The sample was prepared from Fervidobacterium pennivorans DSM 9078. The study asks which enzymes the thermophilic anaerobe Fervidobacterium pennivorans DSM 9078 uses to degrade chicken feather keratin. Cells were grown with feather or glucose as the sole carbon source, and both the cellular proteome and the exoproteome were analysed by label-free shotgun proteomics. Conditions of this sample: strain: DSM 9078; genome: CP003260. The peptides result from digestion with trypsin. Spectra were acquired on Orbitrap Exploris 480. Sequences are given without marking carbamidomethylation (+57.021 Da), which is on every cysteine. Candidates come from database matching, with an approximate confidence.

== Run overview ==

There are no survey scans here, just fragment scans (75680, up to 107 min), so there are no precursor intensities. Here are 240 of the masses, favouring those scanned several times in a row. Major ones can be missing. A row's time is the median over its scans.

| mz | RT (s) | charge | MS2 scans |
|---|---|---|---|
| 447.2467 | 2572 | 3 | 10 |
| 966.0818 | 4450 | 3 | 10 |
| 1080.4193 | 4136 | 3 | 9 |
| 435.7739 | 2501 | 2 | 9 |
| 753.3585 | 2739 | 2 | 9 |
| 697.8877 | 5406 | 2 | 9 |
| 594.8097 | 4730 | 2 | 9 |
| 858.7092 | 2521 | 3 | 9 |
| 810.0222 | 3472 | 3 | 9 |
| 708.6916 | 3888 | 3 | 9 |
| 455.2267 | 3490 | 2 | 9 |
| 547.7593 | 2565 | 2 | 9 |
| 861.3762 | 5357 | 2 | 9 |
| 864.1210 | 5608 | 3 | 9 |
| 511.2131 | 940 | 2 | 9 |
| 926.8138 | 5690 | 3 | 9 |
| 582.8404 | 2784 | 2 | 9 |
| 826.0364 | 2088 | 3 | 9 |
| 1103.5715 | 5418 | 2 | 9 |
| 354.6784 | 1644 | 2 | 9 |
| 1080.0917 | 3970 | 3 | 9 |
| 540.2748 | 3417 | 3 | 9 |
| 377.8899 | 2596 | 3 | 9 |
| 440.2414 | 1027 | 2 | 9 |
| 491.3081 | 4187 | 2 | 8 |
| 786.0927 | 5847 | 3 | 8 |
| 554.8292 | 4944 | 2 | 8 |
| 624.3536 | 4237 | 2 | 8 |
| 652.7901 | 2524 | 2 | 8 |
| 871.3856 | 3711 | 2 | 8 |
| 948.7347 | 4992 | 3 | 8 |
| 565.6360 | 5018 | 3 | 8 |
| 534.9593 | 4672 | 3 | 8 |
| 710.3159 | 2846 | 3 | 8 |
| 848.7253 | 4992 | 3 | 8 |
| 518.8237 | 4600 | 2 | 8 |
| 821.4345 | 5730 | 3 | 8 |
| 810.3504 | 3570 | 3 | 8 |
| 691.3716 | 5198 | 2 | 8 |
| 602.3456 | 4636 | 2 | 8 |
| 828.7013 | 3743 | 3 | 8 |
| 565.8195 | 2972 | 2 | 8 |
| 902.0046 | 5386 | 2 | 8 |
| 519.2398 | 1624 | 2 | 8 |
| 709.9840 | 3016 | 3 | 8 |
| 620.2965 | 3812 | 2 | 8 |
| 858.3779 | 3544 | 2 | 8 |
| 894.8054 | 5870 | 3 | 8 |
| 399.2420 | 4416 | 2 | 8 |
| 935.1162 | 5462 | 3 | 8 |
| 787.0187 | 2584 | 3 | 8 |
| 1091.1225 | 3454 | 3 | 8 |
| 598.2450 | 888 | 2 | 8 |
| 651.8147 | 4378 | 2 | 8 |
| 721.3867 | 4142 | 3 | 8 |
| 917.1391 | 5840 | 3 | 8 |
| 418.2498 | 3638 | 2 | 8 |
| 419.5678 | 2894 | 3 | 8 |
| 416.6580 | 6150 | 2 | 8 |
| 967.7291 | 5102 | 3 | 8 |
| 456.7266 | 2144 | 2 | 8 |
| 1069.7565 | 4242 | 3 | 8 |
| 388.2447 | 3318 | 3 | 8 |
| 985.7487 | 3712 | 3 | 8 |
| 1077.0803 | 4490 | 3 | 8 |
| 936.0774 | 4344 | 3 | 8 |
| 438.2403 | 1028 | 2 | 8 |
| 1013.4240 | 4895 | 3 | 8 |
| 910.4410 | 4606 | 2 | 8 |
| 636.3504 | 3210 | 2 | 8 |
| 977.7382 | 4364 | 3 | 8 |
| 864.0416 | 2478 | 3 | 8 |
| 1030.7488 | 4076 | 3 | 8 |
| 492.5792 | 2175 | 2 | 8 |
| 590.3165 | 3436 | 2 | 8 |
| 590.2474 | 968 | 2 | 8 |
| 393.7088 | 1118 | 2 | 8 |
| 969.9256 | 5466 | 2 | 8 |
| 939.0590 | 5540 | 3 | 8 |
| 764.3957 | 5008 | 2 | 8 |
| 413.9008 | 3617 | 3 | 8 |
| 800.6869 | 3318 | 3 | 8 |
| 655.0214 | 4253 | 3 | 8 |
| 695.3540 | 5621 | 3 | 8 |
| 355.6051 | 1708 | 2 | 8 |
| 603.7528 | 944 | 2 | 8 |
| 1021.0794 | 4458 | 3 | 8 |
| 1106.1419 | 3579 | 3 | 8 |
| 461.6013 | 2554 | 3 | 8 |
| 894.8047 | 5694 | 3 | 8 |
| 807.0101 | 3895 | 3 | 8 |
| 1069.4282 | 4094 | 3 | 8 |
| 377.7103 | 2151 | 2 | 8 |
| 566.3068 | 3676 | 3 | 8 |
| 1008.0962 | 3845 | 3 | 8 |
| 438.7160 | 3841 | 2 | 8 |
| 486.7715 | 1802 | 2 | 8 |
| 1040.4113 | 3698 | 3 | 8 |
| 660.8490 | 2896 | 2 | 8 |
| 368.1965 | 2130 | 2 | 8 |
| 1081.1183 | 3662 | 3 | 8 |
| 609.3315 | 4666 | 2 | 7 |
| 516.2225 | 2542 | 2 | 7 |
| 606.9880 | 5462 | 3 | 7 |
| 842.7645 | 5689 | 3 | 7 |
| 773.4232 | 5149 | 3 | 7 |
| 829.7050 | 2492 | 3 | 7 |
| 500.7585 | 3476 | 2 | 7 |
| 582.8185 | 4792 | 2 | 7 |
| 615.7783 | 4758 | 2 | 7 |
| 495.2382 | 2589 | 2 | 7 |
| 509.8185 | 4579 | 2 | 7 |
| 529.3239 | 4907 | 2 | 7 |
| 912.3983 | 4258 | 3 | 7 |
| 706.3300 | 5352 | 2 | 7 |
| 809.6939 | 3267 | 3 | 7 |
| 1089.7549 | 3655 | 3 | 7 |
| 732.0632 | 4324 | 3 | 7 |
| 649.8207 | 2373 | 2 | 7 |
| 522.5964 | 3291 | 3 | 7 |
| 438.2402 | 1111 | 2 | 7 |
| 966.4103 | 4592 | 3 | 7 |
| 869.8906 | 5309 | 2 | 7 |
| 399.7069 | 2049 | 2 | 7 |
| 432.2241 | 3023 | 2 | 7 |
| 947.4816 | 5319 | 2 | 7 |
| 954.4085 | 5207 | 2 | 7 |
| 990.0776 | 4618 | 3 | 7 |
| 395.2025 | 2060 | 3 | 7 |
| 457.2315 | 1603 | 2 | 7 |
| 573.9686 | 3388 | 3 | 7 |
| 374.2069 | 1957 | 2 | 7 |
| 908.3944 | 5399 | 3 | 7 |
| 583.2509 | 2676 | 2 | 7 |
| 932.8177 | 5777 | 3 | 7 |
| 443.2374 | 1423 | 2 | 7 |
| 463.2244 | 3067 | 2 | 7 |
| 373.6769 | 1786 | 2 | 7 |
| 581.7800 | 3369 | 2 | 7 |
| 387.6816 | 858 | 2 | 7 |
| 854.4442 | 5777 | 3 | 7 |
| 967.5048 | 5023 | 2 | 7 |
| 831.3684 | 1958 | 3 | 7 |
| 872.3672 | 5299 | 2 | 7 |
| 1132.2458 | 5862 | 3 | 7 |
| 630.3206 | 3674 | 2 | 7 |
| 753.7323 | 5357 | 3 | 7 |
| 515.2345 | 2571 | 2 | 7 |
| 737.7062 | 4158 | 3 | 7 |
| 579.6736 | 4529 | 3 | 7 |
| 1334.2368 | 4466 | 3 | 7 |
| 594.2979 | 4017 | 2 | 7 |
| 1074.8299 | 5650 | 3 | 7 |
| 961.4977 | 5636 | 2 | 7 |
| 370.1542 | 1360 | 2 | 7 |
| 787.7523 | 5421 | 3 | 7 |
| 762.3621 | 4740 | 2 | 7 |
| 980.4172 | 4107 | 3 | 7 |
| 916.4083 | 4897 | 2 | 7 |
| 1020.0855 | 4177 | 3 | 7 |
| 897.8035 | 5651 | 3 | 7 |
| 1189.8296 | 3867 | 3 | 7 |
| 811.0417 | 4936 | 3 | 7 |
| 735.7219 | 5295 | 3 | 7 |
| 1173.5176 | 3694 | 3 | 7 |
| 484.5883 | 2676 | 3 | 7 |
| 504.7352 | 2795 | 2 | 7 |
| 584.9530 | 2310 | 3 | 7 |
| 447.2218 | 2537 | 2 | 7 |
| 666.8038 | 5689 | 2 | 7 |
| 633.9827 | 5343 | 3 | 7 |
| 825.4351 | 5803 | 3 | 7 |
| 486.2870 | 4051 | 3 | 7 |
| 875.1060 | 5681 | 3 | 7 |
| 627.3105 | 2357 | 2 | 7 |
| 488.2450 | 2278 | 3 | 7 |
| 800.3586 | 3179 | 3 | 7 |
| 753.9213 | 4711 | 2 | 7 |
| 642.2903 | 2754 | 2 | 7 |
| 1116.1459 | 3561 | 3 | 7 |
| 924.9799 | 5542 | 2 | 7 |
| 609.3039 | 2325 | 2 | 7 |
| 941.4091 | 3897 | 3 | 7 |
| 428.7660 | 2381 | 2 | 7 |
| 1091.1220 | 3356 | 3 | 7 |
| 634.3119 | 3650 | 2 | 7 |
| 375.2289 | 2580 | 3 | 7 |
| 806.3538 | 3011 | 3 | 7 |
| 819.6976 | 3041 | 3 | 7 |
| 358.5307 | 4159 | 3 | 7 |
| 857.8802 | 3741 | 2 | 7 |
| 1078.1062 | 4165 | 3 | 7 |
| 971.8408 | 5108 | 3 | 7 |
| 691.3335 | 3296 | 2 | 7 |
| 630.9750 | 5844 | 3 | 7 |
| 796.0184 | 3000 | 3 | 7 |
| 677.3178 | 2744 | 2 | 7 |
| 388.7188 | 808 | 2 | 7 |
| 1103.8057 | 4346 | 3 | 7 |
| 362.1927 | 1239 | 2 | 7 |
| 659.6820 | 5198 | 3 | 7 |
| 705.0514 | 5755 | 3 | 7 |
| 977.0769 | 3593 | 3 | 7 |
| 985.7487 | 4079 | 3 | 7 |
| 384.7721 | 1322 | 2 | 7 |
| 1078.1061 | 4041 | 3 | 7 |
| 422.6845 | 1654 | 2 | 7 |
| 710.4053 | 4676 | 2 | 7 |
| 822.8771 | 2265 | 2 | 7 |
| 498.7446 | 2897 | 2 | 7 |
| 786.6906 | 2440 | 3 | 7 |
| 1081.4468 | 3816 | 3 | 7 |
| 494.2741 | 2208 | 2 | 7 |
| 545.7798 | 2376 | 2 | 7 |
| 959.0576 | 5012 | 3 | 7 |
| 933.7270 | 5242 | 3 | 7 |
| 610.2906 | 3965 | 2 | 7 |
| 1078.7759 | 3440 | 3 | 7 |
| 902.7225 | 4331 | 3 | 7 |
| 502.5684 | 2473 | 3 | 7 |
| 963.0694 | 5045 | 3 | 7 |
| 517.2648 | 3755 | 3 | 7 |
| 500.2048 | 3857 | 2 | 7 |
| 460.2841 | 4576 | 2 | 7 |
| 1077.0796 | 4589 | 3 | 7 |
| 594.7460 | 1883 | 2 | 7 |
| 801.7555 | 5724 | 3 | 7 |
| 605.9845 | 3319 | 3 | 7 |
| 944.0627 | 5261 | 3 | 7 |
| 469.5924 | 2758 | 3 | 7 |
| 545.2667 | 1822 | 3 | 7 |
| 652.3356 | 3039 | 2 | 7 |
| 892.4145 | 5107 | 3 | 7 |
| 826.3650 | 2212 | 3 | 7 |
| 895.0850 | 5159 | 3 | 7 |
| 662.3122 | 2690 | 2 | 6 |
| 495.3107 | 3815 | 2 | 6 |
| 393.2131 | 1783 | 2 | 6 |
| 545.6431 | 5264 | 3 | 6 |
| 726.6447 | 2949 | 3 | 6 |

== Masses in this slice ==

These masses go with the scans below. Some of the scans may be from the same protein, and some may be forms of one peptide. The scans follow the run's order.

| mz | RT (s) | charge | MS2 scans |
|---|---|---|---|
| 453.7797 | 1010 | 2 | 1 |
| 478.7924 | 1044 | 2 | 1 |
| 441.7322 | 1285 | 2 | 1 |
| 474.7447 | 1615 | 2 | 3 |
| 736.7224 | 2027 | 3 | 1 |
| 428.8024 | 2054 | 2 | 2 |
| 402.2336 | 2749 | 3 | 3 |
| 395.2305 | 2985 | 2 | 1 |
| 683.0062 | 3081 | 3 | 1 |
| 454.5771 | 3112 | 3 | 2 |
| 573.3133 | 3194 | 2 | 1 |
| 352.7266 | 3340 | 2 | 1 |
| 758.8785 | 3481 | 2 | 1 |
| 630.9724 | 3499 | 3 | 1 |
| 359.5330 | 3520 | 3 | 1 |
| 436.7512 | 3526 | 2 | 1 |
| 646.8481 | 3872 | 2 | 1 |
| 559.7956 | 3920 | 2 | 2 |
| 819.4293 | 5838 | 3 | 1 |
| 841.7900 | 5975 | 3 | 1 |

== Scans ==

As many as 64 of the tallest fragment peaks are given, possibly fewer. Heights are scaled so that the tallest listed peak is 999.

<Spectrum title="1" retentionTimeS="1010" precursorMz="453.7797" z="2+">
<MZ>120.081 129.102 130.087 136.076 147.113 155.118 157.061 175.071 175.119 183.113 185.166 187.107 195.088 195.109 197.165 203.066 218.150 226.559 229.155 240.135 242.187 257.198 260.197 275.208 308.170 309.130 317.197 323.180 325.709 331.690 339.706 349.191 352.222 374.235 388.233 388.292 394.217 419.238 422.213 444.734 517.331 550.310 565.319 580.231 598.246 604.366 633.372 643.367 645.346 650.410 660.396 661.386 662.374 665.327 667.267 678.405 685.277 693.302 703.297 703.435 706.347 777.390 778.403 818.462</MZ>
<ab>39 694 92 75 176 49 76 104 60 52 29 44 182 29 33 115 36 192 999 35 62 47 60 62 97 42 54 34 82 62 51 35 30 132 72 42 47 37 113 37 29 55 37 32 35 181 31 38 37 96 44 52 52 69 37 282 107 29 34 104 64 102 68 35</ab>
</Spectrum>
Peak annotations:
- y2+, 229.155
- b2+, 257.198
- internal HGN, 309.130
- internal KHG, 323.180
- b6++, 339.706
- b7++, 388.233
- internal HGNI, 422.213
- b5+, 565.319
- a6+, 650.410
- b6-H2O+, 660.396
- b6+, 678.405
Peptide call: KKHGNIPL
Match confidence: 25%
Protein: Acetyl-CoA carboxylase, carboxyltransferase component (Subunits alpha and beta) (Ferpe_1626, H9UDU2), if the peptide is right

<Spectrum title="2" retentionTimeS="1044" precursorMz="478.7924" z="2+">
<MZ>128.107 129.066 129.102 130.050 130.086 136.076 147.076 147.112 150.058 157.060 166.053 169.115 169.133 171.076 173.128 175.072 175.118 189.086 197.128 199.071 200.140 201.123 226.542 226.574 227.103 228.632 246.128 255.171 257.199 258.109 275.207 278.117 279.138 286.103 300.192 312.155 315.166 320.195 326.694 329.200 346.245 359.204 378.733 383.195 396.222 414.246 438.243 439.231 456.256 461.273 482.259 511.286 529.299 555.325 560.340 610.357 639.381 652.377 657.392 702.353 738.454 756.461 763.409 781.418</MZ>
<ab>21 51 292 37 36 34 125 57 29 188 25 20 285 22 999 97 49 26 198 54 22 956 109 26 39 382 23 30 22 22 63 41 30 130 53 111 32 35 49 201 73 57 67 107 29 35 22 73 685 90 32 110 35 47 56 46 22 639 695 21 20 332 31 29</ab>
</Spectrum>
Peak annotations:
- y1-H2O+, 129.102
- y1-NH3+, 130.086
- y1+, 147.112
- internal VP-CO, 169.133
- a2+, 173.128
- internal VP, 197.128
- internal AK, 200.140
- b2+, 201.123
- y2-H2O+, 257.199
- y2+, 275.207
- b3+, 300.192
- internal PVD, 312.155
- internal DAK, 315.166
- y6-H2O++, 320.195
- y6++, 329.200
- y3+, 346.245
- y7++, 378.733
- internal PVDA, 383.195
- y4+, 461.273
- internal PVDAK, 511.286
- y5+, 560.340
- y6-H2O+, 639.381
- y6+, 657.392
- y7-H2O+, 738.454
- y7+, 756.461
Peptide call: TVVPVDAKK
Match confidence: 99%
Protein: Acetyl-CoA carboxylase, carboxyltransferase component (Subunits alpha and beta) (Ferpe_1626, H9UDU2)

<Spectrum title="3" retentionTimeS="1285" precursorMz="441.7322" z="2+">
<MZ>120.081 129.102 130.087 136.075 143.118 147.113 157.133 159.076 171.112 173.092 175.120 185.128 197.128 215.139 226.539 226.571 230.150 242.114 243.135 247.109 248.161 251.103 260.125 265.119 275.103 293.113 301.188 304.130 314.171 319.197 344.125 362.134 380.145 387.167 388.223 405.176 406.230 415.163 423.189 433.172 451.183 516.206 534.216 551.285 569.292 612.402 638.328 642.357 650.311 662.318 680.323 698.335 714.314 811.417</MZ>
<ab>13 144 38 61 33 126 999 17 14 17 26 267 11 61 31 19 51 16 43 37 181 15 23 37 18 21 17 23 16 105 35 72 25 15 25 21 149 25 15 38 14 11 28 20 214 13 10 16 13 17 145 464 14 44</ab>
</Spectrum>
Peak annotations:
- y1-H2O+, 129.102
- y1-NH3+, 130.087
- immonium Y, 136.075
- y1+, 147.113
- a2+, 157.133
- internal SA, 159.076
- internal AT, 173.092
- b2+, 185.128
- internal LE-CO, 215.139
- y2-H2O+, 230.150
- internal SAT-H2O, 242.114
- internal LE, 243.135
- y2+, 248.161
- internal YS, 251.103
- internal SAT, 260.125
- internal EY-CO, 265.119
- internal EY-H2O, 275.103
- internal EY, 293.113
- y3-H2O+, 301.188
- b3+, 314.171
- y3+, 319.197
- internal EYS-H2O, 362.134
- internal EYS, 380.145
- y4-H2O+, 388.223
- y4+, 406.230
- internal YSAT, 423.189
- internal EYSA, 451.183
- y5-H2O+, 551.285
- y5+, 569.292
- y6-H2O+, 680.323
- y6+, 698.335
- y7+, 811.417
Peptide call: ALEYSATK
Match confidence: 99%
Protein: Acetyl-CoA carboxylase, carboxyltransferase component (Subunits alpha and beta) (Ferpe_1626, H9UDU2)

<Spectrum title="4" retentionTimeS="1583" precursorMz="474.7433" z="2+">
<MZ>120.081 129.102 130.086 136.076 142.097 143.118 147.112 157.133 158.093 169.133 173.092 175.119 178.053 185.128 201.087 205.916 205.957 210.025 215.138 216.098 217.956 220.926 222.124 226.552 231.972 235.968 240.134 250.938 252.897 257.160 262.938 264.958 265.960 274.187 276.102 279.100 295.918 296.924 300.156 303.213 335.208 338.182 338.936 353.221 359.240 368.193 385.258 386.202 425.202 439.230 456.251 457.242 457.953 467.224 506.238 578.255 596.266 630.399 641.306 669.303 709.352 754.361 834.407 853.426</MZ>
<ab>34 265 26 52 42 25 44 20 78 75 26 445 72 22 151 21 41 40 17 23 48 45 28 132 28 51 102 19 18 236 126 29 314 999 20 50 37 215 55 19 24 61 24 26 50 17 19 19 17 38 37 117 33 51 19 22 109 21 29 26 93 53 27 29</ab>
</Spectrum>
Peak annotations:
- immonium Y, 136.076
- y1-NH3+, 158.093
- y1+, 175.119
- b2-H2O+, 222.124
- b2+, 240.134
- b3-H2O+, 335.208
- y2+, 338.182
- b3+, 353.221
- y3+, 467.224
- y4-H2O+, 578.255
- y4+, 596.266
- y5+, 709.352
Peptide call: [-17.0265]-QKIEEYR
Match confidence: 99%
Protein: Acetyl-CoA carboxylase, carboxyltransferase component (Subunits alpha and beta) (Ferpe_1626, H9UDU2)

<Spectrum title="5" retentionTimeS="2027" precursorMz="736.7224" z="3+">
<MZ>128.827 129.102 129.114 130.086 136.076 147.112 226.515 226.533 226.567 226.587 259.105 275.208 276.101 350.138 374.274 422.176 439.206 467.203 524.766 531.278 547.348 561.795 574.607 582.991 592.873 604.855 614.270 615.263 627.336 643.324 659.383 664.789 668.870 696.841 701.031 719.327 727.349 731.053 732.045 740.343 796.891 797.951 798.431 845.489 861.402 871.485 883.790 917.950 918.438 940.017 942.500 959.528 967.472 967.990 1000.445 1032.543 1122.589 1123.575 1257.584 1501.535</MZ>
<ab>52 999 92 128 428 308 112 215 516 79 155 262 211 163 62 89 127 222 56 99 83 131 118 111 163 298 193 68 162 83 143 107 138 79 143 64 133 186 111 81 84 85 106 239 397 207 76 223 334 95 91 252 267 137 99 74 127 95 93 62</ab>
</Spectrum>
Peak annotations:
- y1-H2O+, 129.102
- immonium R, 129.114
- y1-NH3+, 130.086
- y1+, 147.112
- b3+, 259.105
- y2+, 275.208
- y3+, 374.274
- a5+, 439.206
- b5+, 467.203
- y9++, 547.348
- y10++, 604.855
- b6+, 614.270
- b7+, 727.349
- prec-NH3+++, 731.053
- b14++, 740.343
- b15++, 796.891
- y14++, 797.951
- b16++, 861.402
- y15++, 871.485
- b17++, 917.950
- y16++, 940.017
- b18++, 967.472
- b10+, 1000.445
- y18++, 1032.543
Peptide call: SGNAHFLASDDRHAIELVKK
Match confidence: 99%
Protein: Acetyl-CoA carboxylase, carboxyltransferase component (Subunits alpha and beta) (Ferpe_1626, H9UDU2)

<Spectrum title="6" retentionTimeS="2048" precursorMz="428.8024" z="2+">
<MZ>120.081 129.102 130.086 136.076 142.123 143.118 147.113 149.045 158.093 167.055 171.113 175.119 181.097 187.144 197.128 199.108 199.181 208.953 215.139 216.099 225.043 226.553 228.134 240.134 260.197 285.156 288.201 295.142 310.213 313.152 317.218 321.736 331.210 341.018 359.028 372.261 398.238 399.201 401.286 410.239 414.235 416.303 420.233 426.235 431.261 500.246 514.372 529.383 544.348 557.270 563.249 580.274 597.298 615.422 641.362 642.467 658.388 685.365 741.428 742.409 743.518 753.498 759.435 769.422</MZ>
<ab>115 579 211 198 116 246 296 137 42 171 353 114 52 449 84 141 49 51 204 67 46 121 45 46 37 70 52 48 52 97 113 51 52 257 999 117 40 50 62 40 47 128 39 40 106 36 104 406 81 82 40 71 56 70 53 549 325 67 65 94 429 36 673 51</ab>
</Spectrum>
Peak annotations:
- y1-H2O+, 129.102
- y1-NH3+, 130.086
- y1+, 147.113
- a2+, 187.144
- b2-H2O+, 197.128
- b2+, 215.139
- b3-H2O+, 310.213
- y5++, 321.736
- y6++, 372.261
- y3+, 416.303
- y4+, 529.383
- y5+, 642.467
- y6+, 743.518
Peptide call: ITIILRK
Match confidence: 95%
Protein: Acetyl-CoA carboxylase, carboxyltransferase component (Subunits alpha and beta) (Ferpe_1626, H9UDU2)

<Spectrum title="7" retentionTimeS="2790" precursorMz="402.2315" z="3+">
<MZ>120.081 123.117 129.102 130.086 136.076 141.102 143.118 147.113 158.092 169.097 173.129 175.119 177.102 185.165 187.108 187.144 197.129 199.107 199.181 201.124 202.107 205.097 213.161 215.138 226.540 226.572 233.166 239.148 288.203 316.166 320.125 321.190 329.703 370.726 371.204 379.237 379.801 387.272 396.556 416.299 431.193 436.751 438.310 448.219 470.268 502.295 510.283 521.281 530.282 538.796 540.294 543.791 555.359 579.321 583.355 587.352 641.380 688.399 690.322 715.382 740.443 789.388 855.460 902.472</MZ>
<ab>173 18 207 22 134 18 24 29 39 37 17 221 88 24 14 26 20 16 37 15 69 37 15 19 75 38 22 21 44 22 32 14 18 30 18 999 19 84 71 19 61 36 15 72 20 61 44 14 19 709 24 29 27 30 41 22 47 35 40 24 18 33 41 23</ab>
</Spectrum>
Peak annotations:
- immonium F, 120.081
- y1-NH3+, 158.092
- b2-NH3+, 169.097
- y1+, 175.119
- internal GF-CO, 177.102
- internal VI-CO, 185.165
- internal GF, 205.097
- internal VI, 213.161
- y2+, 288.203
- b3-NH3+, 316.166
- internal GFD, 320.125
- y5-NH3++, 321.190
- y5++, 329.703
- y6-NH3++, 370.726
- internal DVR, 371.204
- y6++, 379.237
- y3+, 387.272
- prec-NH3+++, 396.556
- b4-NH3+, 431.193
- y7++, 436.751
- b4+, 448.219
- y4+, 502.295
- y8++, 510.283
- y9-NH3++, 530.282
- y9++, 538.796
- y6-NH3+, 740.443
- y7-NH3+, 855.460
Peptide call: KGFDVRDVIR
Match confidence: 99%
Protein: Acetyl-CoA carboxylase, carboxyltransferase component (Subunits alpha and beta) (Ferpe_1626, H9UDU2)

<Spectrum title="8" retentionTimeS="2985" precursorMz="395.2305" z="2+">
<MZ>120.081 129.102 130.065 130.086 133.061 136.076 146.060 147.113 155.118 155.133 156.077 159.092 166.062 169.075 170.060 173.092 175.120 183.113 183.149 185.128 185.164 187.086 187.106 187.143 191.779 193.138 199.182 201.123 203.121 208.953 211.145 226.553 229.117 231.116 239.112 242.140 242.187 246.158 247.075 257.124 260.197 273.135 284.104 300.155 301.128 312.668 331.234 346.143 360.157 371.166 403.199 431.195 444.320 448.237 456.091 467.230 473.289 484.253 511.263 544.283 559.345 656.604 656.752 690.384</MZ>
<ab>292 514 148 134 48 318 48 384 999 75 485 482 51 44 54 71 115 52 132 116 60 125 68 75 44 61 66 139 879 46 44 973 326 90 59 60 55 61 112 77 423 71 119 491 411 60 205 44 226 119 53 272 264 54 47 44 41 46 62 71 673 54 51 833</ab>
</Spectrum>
Peak annotations:
- y1-H2O+, 129.102
- y1-NH3+, 130.086
- y1+, 147.113
- a2+, 203.121
- b2+, 231.116
- y2-H2O+, 242.187
- y2+, 260.197
- internal DLA, 300.155
- y3+, 331.234
- b3+, 346.143
- internal MDL, 360.157
- internal MDLA, 431.195
- y4+, 444.320
- y5+, 559.345
- y6+, 690.384
Peptide call: VMDLALK
Match confidence: 99%
Protein: Acetyl-CoA carboxylase, carboxyltransferase component (Subunits alpha and beta) (Ferpe_1626, H9UDU2)

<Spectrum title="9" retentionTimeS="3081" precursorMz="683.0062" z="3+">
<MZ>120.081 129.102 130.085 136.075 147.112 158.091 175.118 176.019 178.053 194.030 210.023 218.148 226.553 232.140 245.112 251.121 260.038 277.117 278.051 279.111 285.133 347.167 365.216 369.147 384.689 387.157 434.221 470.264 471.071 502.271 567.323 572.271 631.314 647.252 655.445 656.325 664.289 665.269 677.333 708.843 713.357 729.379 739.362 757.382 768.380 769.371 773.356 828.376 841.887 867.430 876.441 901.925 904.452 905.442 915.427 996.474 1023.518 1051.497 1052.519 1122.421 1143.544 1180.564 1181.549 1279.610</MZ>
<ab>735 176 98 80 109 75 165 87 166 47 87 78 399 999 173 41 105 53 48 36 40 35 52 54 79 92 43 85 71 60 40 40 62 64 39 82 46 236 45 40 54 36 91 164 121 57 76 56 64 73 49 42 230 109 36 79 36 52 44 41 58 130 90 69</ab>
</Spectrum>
Peak annotations:
- b2-NH3++, 120.081
- y1-H2O+, 129.102
- y1-NH3+, 130.085
- y1+, 147.112
- y2+, 218.148
- y3+, 365.216
- y6++, 384.689
- y7++, 434.221
- b4+, 470.264
- y4+, 502.271
- y9++, 572.271
- y5+, 631.314
- b6+, 656.325
- prec-NH3+++, 677.333
- b12++, 708.843
- a7+, 729.379
- b7-H2O+, 739.362
- b7+, 757.382
- y6+, 768.380
- b13++, 773.356
- b14++, 841.887
- y7+, 867.430
- b8+, 904.452
- b15++, 915.427
- y8+, 996.474
- a9+, 1023.518
- b9+, 1051.497
- y9+, 1143.544
- b10+, 1180.564
- b11+, 1279.610
Peptide call: RVVDEGTFFEVHEHFAK
Match confidence: 99%
Protein: Acetyl-CoA carboxylase, carboxyltransferase component (Subunits alpha and beta) (Ferpe_1626, H9UDU2)

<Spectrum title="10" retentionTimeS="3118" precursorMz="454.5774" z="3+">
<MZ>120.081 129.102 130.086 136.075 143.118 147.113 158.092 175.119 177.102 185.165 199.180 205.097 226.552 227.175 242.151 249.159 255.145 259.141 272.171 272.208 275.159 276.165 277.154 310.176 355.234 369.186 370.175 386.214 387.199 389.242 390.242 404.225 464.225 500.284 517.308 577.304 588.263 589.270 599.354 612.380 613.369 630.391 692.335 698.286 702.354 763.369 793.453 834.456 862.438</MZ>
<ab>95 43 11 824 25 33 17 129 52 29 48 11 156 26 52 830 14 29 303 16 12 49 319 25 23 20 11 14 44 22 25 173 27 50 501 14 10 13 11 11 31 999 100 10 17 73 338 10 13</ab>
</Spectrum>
Peak annotations:
- immonium Y, 136.075
- y1-NH3+, 158.092
- y1+, 175.119
- y2-NH3+, 255.145
- y2+, 272.171
- y3-H2O+, 369.186
- y3-NH3+, 370.175
- y3+, 387.199
- b4+, 464.225
- y4+, 500.284
- b5+, 577.304
- y5+, 599.354
- b6+, 692.335
- b7+, 763.369
- b8+, 862.438
Peptide call: SRGYIDAVIDPR
Match confidence: 99%
Protein: Acetyl-CoA carboxylase, carboxyltransferase component (Subunits alpha and beta) (Ferpe_1626, H9UDU2)

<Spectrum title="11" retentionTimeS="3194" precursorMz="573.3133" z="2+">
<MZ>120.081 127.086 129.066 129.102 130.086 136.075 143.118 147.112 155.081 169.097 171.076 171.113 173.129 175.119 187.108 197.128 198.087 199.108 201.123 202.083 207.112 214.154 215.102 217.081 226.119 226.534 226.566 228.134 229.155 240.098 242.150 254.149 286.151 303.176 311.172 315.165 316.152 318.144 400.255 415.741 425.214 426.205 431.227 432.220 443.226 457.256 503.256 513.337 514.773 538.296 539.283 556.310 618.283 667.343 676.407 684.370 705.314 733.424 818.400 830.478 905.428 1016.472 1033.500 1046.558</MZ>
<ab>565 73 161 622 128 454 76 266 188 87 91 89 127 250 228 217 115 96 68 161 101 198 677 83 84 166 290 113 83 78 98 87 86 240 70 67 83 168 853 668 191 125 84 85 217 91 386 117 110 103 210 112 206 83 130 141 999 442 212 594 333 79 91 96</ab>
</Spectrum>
Peak annotations:
- y1-H2O+, 129.102
- y1-NH3+, 130.086
- immonium Y, 136.075
- y1+, 147.112
- a2+, 187.108
- b2+, 215.102
- y2-NH3+, 229.155
- internal PGV, 254.149
- b3+, 316.152
- internal PGY, 318.144
- y4+, 400.255
- y8++, 415.741
- internal PGYL, 431.227
- y9-H2O++, 457.256
- y5+, 513.337
- y10-H2O++, 514.773
- y6+, 676.407
- y7+, 733.424
- y8+, 830.478
- y10+, 1046.558
Peptide call: VDTPGYLPGVK
Match confidence: 99%
Protein: Acetyl-CoA carboxylase, carboxyltransferase component (Subunits alpha and beta) (Ferpe_1626, H9UDU2)

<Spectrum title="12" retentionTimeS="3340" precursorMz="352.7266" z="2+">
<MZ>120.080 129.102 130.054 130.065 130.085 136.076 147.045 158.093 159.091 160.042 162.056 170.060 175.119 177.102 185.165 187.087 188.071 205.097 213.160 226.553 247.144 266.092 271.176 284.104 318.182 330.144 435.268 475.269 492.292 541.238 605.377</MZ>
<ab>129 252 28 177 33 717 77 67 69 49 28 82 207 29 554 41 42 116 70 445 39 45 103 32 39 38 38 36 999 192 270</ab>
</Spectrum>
Peak annotations: nothing assigned
Peptide call: not identified

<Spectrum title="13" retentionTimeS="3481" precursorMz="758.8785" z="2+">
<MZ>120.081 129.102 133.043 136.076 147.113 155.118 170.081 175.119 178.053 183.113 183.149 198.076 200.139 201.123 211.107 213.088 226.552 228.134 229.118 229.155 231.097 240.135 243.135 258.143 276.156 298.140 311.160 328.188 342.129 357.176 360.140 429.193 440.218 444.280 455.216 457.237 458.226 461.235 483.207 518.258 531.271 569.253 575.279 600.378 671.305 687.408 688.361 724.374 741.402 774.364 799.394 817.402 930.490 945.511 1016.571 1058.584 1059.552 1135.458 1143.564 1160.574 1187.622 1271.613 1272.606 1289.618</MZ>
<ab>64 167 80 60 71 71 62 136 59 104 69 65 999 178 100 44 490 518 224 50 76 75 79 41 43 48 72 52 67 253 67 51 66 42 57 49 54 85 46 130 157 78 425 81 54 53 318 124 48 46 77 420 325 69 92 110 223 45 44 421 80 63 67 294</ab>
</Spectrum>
Peak annotations:
- y1-H2O+, 129.102
- y1+, 147.113
- a2+, 200.139
- b2-NH3+, 211.107
- internal ET-H2O, 213.088
- b2+, 228.134
- internal ET, 231.097
- internal LE, 243.135
- y2-H2O+, 258.143
- y2+, 276.156
- internal ETE-H2O, 342.129
- b3+, 357.176
- internal ETE, 360.140
- b4-H2O+, 440.218
- y9-NH3++, 457.237
- b4+, 458.226
- y4+, 461.235
- y5+, 518.258
- b5-H2O+, 569.253
- y6+, 575.279
- y7+, 688.361
- y8-H2O+, 799.394
- y8+, 817.402
- y9+, 930.490
- y11-NH3+, 1143.564
- y11+, 1160.574
- y12-H2O+, 1271.613
- y12-NH3+, 1272.606
- y12+, 1289.618
Peptide call: NLETEIELGGGQEK
Match confidence: 99%
Protein: Acetyl-CoA carboxylase, carboxyltransferase component (Subunits alpha and beta) (Ferpe_1626, H9UDU2)

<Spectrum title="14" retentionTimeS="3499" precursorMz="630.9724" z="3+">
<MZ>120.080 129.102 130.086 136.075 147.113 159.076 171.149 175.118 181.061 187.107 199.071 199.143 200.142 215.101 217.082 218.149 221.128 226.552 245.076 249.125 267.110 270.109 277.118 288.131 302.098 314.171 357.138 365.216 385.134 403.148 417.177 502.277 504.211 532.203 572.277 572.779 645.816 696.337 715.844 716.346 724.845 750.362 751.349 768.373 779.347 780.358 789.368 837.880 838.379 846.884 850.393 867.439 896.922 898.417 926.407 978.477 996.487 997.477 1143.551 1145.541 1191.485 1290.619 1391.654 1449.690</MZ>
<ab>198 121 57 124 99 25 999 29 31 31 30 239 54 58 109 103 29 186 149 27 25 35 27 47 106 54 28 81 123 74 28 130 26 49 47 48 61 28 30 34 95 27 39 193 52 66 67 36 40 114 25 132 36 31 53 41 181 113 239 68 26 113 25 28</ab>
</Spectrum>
Relative to scan 9, the neutral mass is about 156.10 Da lighter. Recurring here: scan 9's y2+, y3+, y4+, y6+, y7+, y8+, y9+ and y9++. Moved by the same mass: scan 9's b4+ to 314.171 (b3+ here).
Peak annotations:
- immonium F, 120.080
- y1-H2O+, 129.102
- y1-NH3+, 130.086
- y1+, 147.113
- internal GT, 159.076
- a2+, 171.149
- internal VD-CO, 187.107
- b2+, 199.143
- internal VD, 215.101
- internal DE-CO, 217.082
- y2+, 218.149
- internal DE, 245.076
- internal HE, 267.110
- internal FE, 277.118
- internal DEG, 302.098
- b3+, 314.171
- y3+, 365.216
- y4+, 502.277
- y9++, 572.277
- y9++ 13C, 572.779
- y10++, 645.816
- y11++, 696.337
- y12-H2O++, 715.844
- y12-NH3++, 716.346
- y12++, 724.845
- y6-H2O+, 750.362
- y6-NH3+, 751.349
- y6+, 768.373
- y13-H2O++, 780.358
- y13++, 789.368
- y14-H2O++, 837.880
- y14-NH3++, 838.379
- y14++, 846.884
- y7+, 867.439
- y8-H2O+, 978.477
- y8+, 996.487
- y9+, 1143.551
- y10+, 1290.619
- y11+, 1391.654
Peptide call: VVDEGTFFEVHEHFAK
Match confidence: 99%
Protein: Acetyl-CoA carboxylase, carboxyltransferase component (Subunits alpha and beta) (Ferpe_1626, H9UDU2)

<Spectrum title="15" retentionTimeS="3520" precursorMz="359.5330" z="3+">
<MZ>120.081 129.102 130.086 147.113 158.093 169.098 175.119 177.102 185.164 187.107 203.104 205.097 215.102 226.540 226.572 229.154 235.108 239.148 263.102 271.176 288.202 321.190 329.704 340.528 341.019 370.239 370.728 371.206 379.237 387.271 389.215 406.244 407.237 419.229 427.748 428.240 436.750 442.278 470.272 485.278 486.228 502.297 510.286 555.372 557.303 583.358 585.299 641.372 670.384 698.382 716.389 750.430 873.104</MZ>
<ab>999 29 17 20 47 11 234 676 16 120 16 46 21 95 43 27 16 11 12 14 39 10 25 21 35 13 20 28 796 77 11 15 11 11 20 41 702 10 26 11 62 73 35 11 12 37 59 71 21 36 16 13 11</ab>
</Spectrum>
Compared with scan 7, the neutral mass is about 128.10 Da lighter. Recurring here: that scan's y1+, y2+, y3+, y4+, y5++, y6++, y7++ and y8++.
Peak annotations:
- immonium F, 120.081
- y1-NH3+, 158.093
- y1+, 175.119
- a2+, 177.102
- internal DV-CO, 187.107
- b2+, 205.097
- internal DV, 215.102
- internal FD-CO, 235.108
- internal FD, 263.102
- y2-NH3+, 271.176
- y2+, 288.202
- y5-NH3++, 321.190
- y5++, 329.704
- y8+++, 340.528
- y6-NH3++, 370.728
- internal DVR, 371.206
- y6++, 379.237
- y3+, 387.271
- y7-H2O++, 427.748
- y7-NH3++, 428.240
- y7++, 436.750
- internal VRDV, 470.272
- internal DVRD, 486.228
- y4+, 502.297
- y8++, 510.286
- y5-NH3+, 641.372
Peptide call: GFDVRDVIR
Match confidence: 99%
Protein: Acetyl-CoA carboxylase, carboxyltransferase component (Subunits alpha and beta) (Ferpe_1626, H9UDU2)

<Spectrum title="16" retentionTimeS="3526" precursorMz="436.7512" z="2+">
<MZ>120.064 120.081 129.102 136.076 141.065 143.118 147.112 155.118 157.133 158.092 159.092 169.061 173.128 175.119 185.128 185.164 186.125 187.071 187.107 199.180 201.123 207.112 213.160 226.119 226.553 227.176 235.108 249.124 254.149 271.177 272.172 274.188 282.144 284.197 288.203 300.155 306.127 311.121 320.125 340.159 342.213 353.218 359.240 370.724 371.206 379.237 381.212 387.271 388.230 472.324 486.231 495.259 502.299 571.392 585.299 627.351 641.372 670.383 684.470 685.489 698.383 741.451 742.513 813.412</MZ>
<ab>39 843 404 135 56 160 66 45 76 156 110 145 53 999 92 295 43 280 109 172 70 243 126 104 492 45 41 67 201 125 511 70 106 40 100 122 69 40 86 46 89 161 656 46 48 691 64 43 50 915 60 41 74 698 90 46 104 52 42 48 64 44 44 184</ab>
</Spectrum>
Compared with scan 15, this peptide measures about 204.09 Da lighter. The peaks in common include that scan's y1+, y2+, y3+, y4+ and y6++.
Peak annotations:
- y1-NH3+, 158.092
- y1+, 175.119
- a2+, 187.107
- b4-NH3++, 235.108
- y2-NH3+, 271.177
- y2+, 288.203
- y6-NH3++, 370.724
- b3+, 371.206
- y6++, 379.237
- y3+, 387.271
- b4+, 486.231
- y4+, 502.299
- b5+, 585.299
- y5-NH3+, 641.372
- b6+, 698.383
Peptide call: DVRDVIR
Match confidence: 95%
Protein: Acetyl-CoA carboxylase, carboxyltransferase component (Subunits alpha and beta) (Ferpe_1626, H9UDU2)

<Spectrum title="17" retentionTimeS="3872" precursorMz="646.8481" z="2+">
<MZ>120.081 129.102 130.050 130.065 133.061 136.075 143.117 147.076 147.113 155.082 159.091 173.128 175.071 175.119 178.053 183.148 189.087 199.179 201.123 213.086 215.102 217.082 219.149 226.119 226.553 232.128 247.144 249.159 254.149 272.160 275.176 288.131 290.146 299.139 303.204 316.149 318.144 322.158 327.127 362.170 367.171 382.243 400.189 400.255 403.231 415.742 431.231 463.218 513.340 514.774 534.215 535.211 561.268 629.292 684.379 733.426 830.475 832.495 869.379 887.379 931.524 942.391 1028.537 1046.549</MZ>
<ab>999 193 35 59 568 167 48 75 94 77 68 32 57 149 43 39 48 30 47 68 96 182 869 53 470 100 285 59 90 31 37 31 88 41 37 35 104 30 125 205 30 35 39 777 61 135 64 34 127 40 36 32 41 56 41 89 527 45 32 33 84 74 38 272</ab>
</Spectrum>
Against scan 11, the neutral mass is about 147.07 Da heavier. Recurring here: that scan's y1+, y4+, y5+, y7+, y8+, y8++ and y10+. Moved by the same mass: that scan's b2+ to 362.170 (b3+ here), b3+ to 463.218 (b4+ here).
Peak annotations:
- immonium F, 120.081
- y1-H2O+, 129.102
- immonium Y, 136.075
- y1+, 147.113
- internal PG, 155.082
- internal DT-CO, 189.087
- internal VD, 215.102
- internal DT, 217.082
- a2+, 219.149
- b2+, 247.144
- internal PGV, 254.149
- y3+, 303.204
- internal VDT, 316.149
- internal PGY, 318.144
- b3+, 362.170
- y4-H2O+, 382.243
- y4+, 400.255
- y8++, 415.742
- internal PGYL, 431.231
- b4+, 463.218
- y5+, 513.340
- y10-H2O++, 514.774
- y7+, 733.426
- y8+, 830.475
- y9+, 931.524
- y10-H2O+, 1028.537
- y10+, 1046.549
Peptide call: FVDTPGYLPGVK
Match confidence: 99%
Protein: Acetyl-CoA carboxylase, carboxyltransferase component (Subunits alpha and beta) (Ferpe_1626, H9UDU2)

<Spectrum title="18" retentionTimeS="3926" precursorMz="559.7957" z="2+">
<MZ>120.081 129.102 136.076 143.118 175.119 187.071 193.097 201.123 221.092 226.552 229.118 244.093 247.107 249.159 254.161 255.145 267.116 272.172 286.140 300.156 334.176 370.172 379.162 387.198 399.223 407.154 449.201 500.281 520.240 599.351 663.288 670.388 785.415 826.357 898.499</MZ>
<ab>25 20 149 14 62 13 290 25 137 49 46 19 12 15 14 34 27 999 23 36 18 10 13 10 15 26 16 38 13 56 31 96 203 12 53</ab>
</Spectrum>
Compared with scan 10, this peptide measures about 243.13 Da lighter. Shared peaks include scan 10's y1+, y2+, y3+, y4+ and y5+. Moved by the same mass: that scan's b4+ to 221.092 (b2+ here), b5+ to 334.176 (b3+ here), b6+ to 449.201 (b4+ here), b7+ to 520.240 (b5+ here).
Peak annotations:
- immonium Y, 136.076
- y1+, 175.119
- internal DA, 187.071
- a2+, 193.097
- internal ID-CO, 201.123
- b2+, 221.092
- internal ID, 229.118
- y2-H2O+, 254.161
- y2-NH3+, 255.145
- y2+, 272.172
- internal DAV, 286.140
- internal IDA, 300.156
- b3+, 334.176
- y3-NH3+, 370.172
- y3+, 387.198
- internal IDAV, 399.223
- b4+, 449.201
- y4+, 500.281
- b5+, 520.240
- y5+, 599.351
- y6+, 670.388
- y7+, 785.415
- y8+, 898.499
Peptide call: GYIDAVIDPR
Match confidence: 99%
Protein: Acetyl-CoA carboxylase, carboxyltransferase component (Subunits alpha and beta) (Ferpe_1626, H9UDU2)

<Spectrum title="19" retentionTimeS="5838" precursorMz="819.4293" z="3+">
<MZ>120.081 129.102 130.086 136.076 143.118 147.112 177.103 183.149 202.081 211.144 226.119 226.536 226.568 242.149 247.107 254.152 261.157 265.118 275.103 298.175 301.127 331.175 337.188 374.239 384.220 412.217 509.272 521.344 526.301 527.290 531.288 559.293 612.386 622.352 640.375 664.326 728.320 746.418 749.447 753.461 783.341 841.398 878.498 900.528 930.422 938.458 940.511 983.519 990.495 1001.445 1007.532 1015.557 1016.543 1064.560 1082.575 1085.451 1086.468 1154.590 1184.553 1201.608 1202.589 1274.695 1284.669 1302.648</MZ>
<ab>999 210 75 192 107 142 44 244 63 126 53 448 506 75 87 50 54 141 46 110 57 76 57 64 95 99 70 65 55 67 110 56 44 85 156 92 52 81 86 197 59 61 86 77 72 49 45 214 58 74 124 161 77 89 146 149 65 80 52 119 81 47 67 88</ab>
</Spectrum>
Peak annotations:
- immonium F, 120.081
- y1-H2O+, 129.102
- y1-NH3+, 130.086
- y1+, 147.112
- y4+, 521.344
- b4+, 527.290
- b5+, 640.375
- y6+, 749.447
- b6+, 753.461
- y7+, 878.498
- b7+, 900.528
- y8-NH3+, 990.495
- y8+, 1007.532
- b8+, 1015.557
- y9+, 1154.590
- b10+, 1201.608
- b11-H2O+, 1284.669
- b11+, 1302.648
Peptide call: ERLQLLFDEGTFEELDKFVK
Match confidence: 99%
Protein: Acetyl-CoA carboxylase, carboxyltransferase component (Subunits alpha and beta) (Ferpe_1626, H9UDU2)

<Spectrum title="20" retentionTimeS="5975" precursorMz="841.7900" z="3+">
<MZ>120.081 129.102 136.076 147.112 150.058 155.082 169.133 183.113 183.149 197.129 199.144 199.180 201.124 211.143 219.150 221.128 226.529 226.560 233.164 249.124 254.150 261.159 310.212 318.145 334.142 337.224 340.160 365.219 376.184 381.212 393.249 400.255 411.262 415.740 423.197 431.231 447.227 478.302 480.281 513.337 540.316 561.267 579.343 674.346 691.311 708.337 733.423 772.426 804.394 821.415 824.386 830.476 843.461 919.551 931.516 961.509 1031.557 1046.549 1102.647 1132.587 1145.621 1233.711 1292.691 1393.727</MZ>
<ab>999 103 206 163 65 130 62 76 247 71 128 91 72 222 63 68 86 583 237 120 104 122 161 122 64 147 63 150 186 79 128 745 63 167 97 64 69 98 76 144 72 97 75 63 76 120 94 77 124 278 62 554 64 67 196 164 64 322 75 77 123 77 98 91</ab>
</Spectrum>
Compared with scan 17, this peptide measures about 1230.67 Da heavier. Recurring here: scan 17's y1+, y4+, y5+, y7+, y8+, y8++, y9+ and y10+.
Peak annotations:
- immonium F, 120.081
- y1-H2O+, 129.102
- immonium Y, 136.076
- y1+, 147.112
- internal PG, 155.082
- internal VT-H2O, 183.113
- internal IP-CO, 183.149
- internal VT, 201.124
- internal IP, 211.143
- internal TF-CO, 221.128
- a2+, 233.164
- internal TF, 249.124
- internal PGV, 254.150
- b2+, 261.159
- internal PIV, 310.212
- internal PGY, 318.145
- internal DAF, 334.142
- b3+, 376.184
- y4+, 400.255
- internal PIVT, 411.262
- y8++, 415.740
- internal PGYL, 431.231
- b4+, 447.227
- y5+, 513.337
- b6-NH3+, 691.311
- b6+, 708.337
- y7+, 733.423
- b7-NH3+, 804.394
- b7+, 821.415
- y8+, 830.476
- y16-NH3++, 843.461
- y9+, 931.516
- b9+, 1031.557
- y10+, 1046.549
- y11+, 1145.621
- y12+, 1292.691
- y13+, 1393.727
Peptide call: FLDAFNIPIVTFVDTPGYLPGVK
Match confidence: 99%
Protein: Acetyl-CoA carboxylase, carboxyltransferase component (Subunits alpha and beta) (Ferpe_1626, H9UDU2)

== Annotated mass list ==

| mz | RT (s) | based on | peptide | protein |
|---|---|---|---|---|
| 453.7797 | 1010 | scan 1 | KKHGNIPL (only a guess) | Acetyl-CoA carboxylase, carboxyltransferase component (Subunits alpha and beta) (H9UDU2), if the peptide is right |
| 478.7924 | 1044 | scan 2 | TVVPVDAKK | Acetyl-CoA carboxylase, carboxyltransferase component (Subunits alpha and beta) (H9UDU2) |
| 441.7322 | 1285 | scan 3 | ALEYSATK | Acetyl-CoA carboxylase, carboxyltransferase component (Subunits alpha and beta) (H9UDU2) |
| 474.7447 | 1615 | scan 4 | [-17.0265]-QKIEEYR | Acetyl-CoA carboxylase, carboxyltransferase component (Subunits alpha and beta) (H9UDU2) |
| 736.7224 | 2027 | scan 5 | SGNAHFLASDDRHAIELVKK | Acetyl-CoA carboxylase, carboxyltransferase component (Subunits alpha and beta) (H9UDU2) |
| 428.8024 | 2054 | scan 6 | ITIILRK | Acetyl-CoA carboxylase, carboxyltransferase component (Subunits alpha and beta) (H9UDU2) |
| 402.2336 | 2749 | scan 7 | KGFDVRDVIR | Acetyl-CoA carboxylase, carboxyltransferase component (Subunits alpha and beta) (H9UDU2) |
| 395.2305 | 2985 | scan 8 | VMDLALK | Acetyl-CoA carboxylase, carboxyltransferase component (Subunits alpha and beta) (H9UDU2) |
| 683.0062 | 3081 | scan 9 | RVVDEGTFFEVHEHFAK | Acetyl-CoA carboxylase, carboxyltransferase component (Subunits alpha and beta) (H9UDU2) |
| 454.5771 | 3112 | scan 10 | SRGYIDAVIDPR | Acetyl-CoA carboxylase, carboxyltransferase component (Subunits alpha and beta) (H9UDU2) |
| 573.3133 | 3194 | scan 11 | VDTPGYLPGVK | Acetyl-CoA carboxylase, carboxyltransferase component (Subunits alpha and beta) (H9UDU2) |
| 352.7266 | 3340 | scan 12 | no label | - |
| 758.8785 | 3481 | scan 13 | NLETEIELGGGQEK | Acetyl-CoA carboxylase, carboxyltransferase component (Subunits alpha and beta) (H9UDU2) |
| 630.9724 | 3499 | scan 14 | VVDEGTFFEVHEHFAK | Acetyl-CoA carboxylase, carboxyltransferase component (Subunits alpha and beta) (H9UDU2) |
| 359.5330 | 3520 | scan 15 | GFDVRDVIR | Acetyl-CoA carboxylase, carboxyltransferase component (Subunits alpha and beta) (H9UDU2) |
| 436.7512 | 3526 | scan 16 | DVRDVIR | Acetyl-CoA carboxylase, carboxyltransferase component (Subunits alpha and beta) (H9UDU2) |
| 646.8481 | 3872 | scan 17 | FVDTPGYLPGVK | Acetyl-CoA carboxylase, carboxyltransferase component (Subunits alpha and beta) (H9UDU2) |
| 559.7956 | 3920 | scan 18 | GYIDAVIDPR | Acetyl-CoA carboxylase, carboxyltransferase component (Subunits alpha and beta) (H9UDU2) |
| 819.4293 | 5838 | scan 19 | ERLQLLFDEGTFEELDKFVK | Acetyl-CoA carboxylase, carboxyltransferase component (Subunits alpha and beta) (H9UDU2) |
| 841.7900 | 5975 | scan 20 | FLDAFNIPIVTFVDTPGYLPGVK | Acetyl-CoA carboxylase, carboxyltransferase component (Subunits alpha and beta) (H9UDU2) |

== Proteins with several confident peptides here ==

- Scans 2, 3, 4, 5, 6, 7, 8, 9, 10, 11, 13, 14, 15, 16, 17, 18, 19 and 20: 18 peptides of Acetyl-CoA carboxylase, carboxyltransferase component (Subunits alpha and beta) (Ferpe_1626, H9UDU2). These scans cover residues 12-25, 39-58, 113-119, 223-242, 271-305, 347-369, 394-400, 456-462, 473-484 and 493-500 of its 514 residues. Scan 1 may belong here too.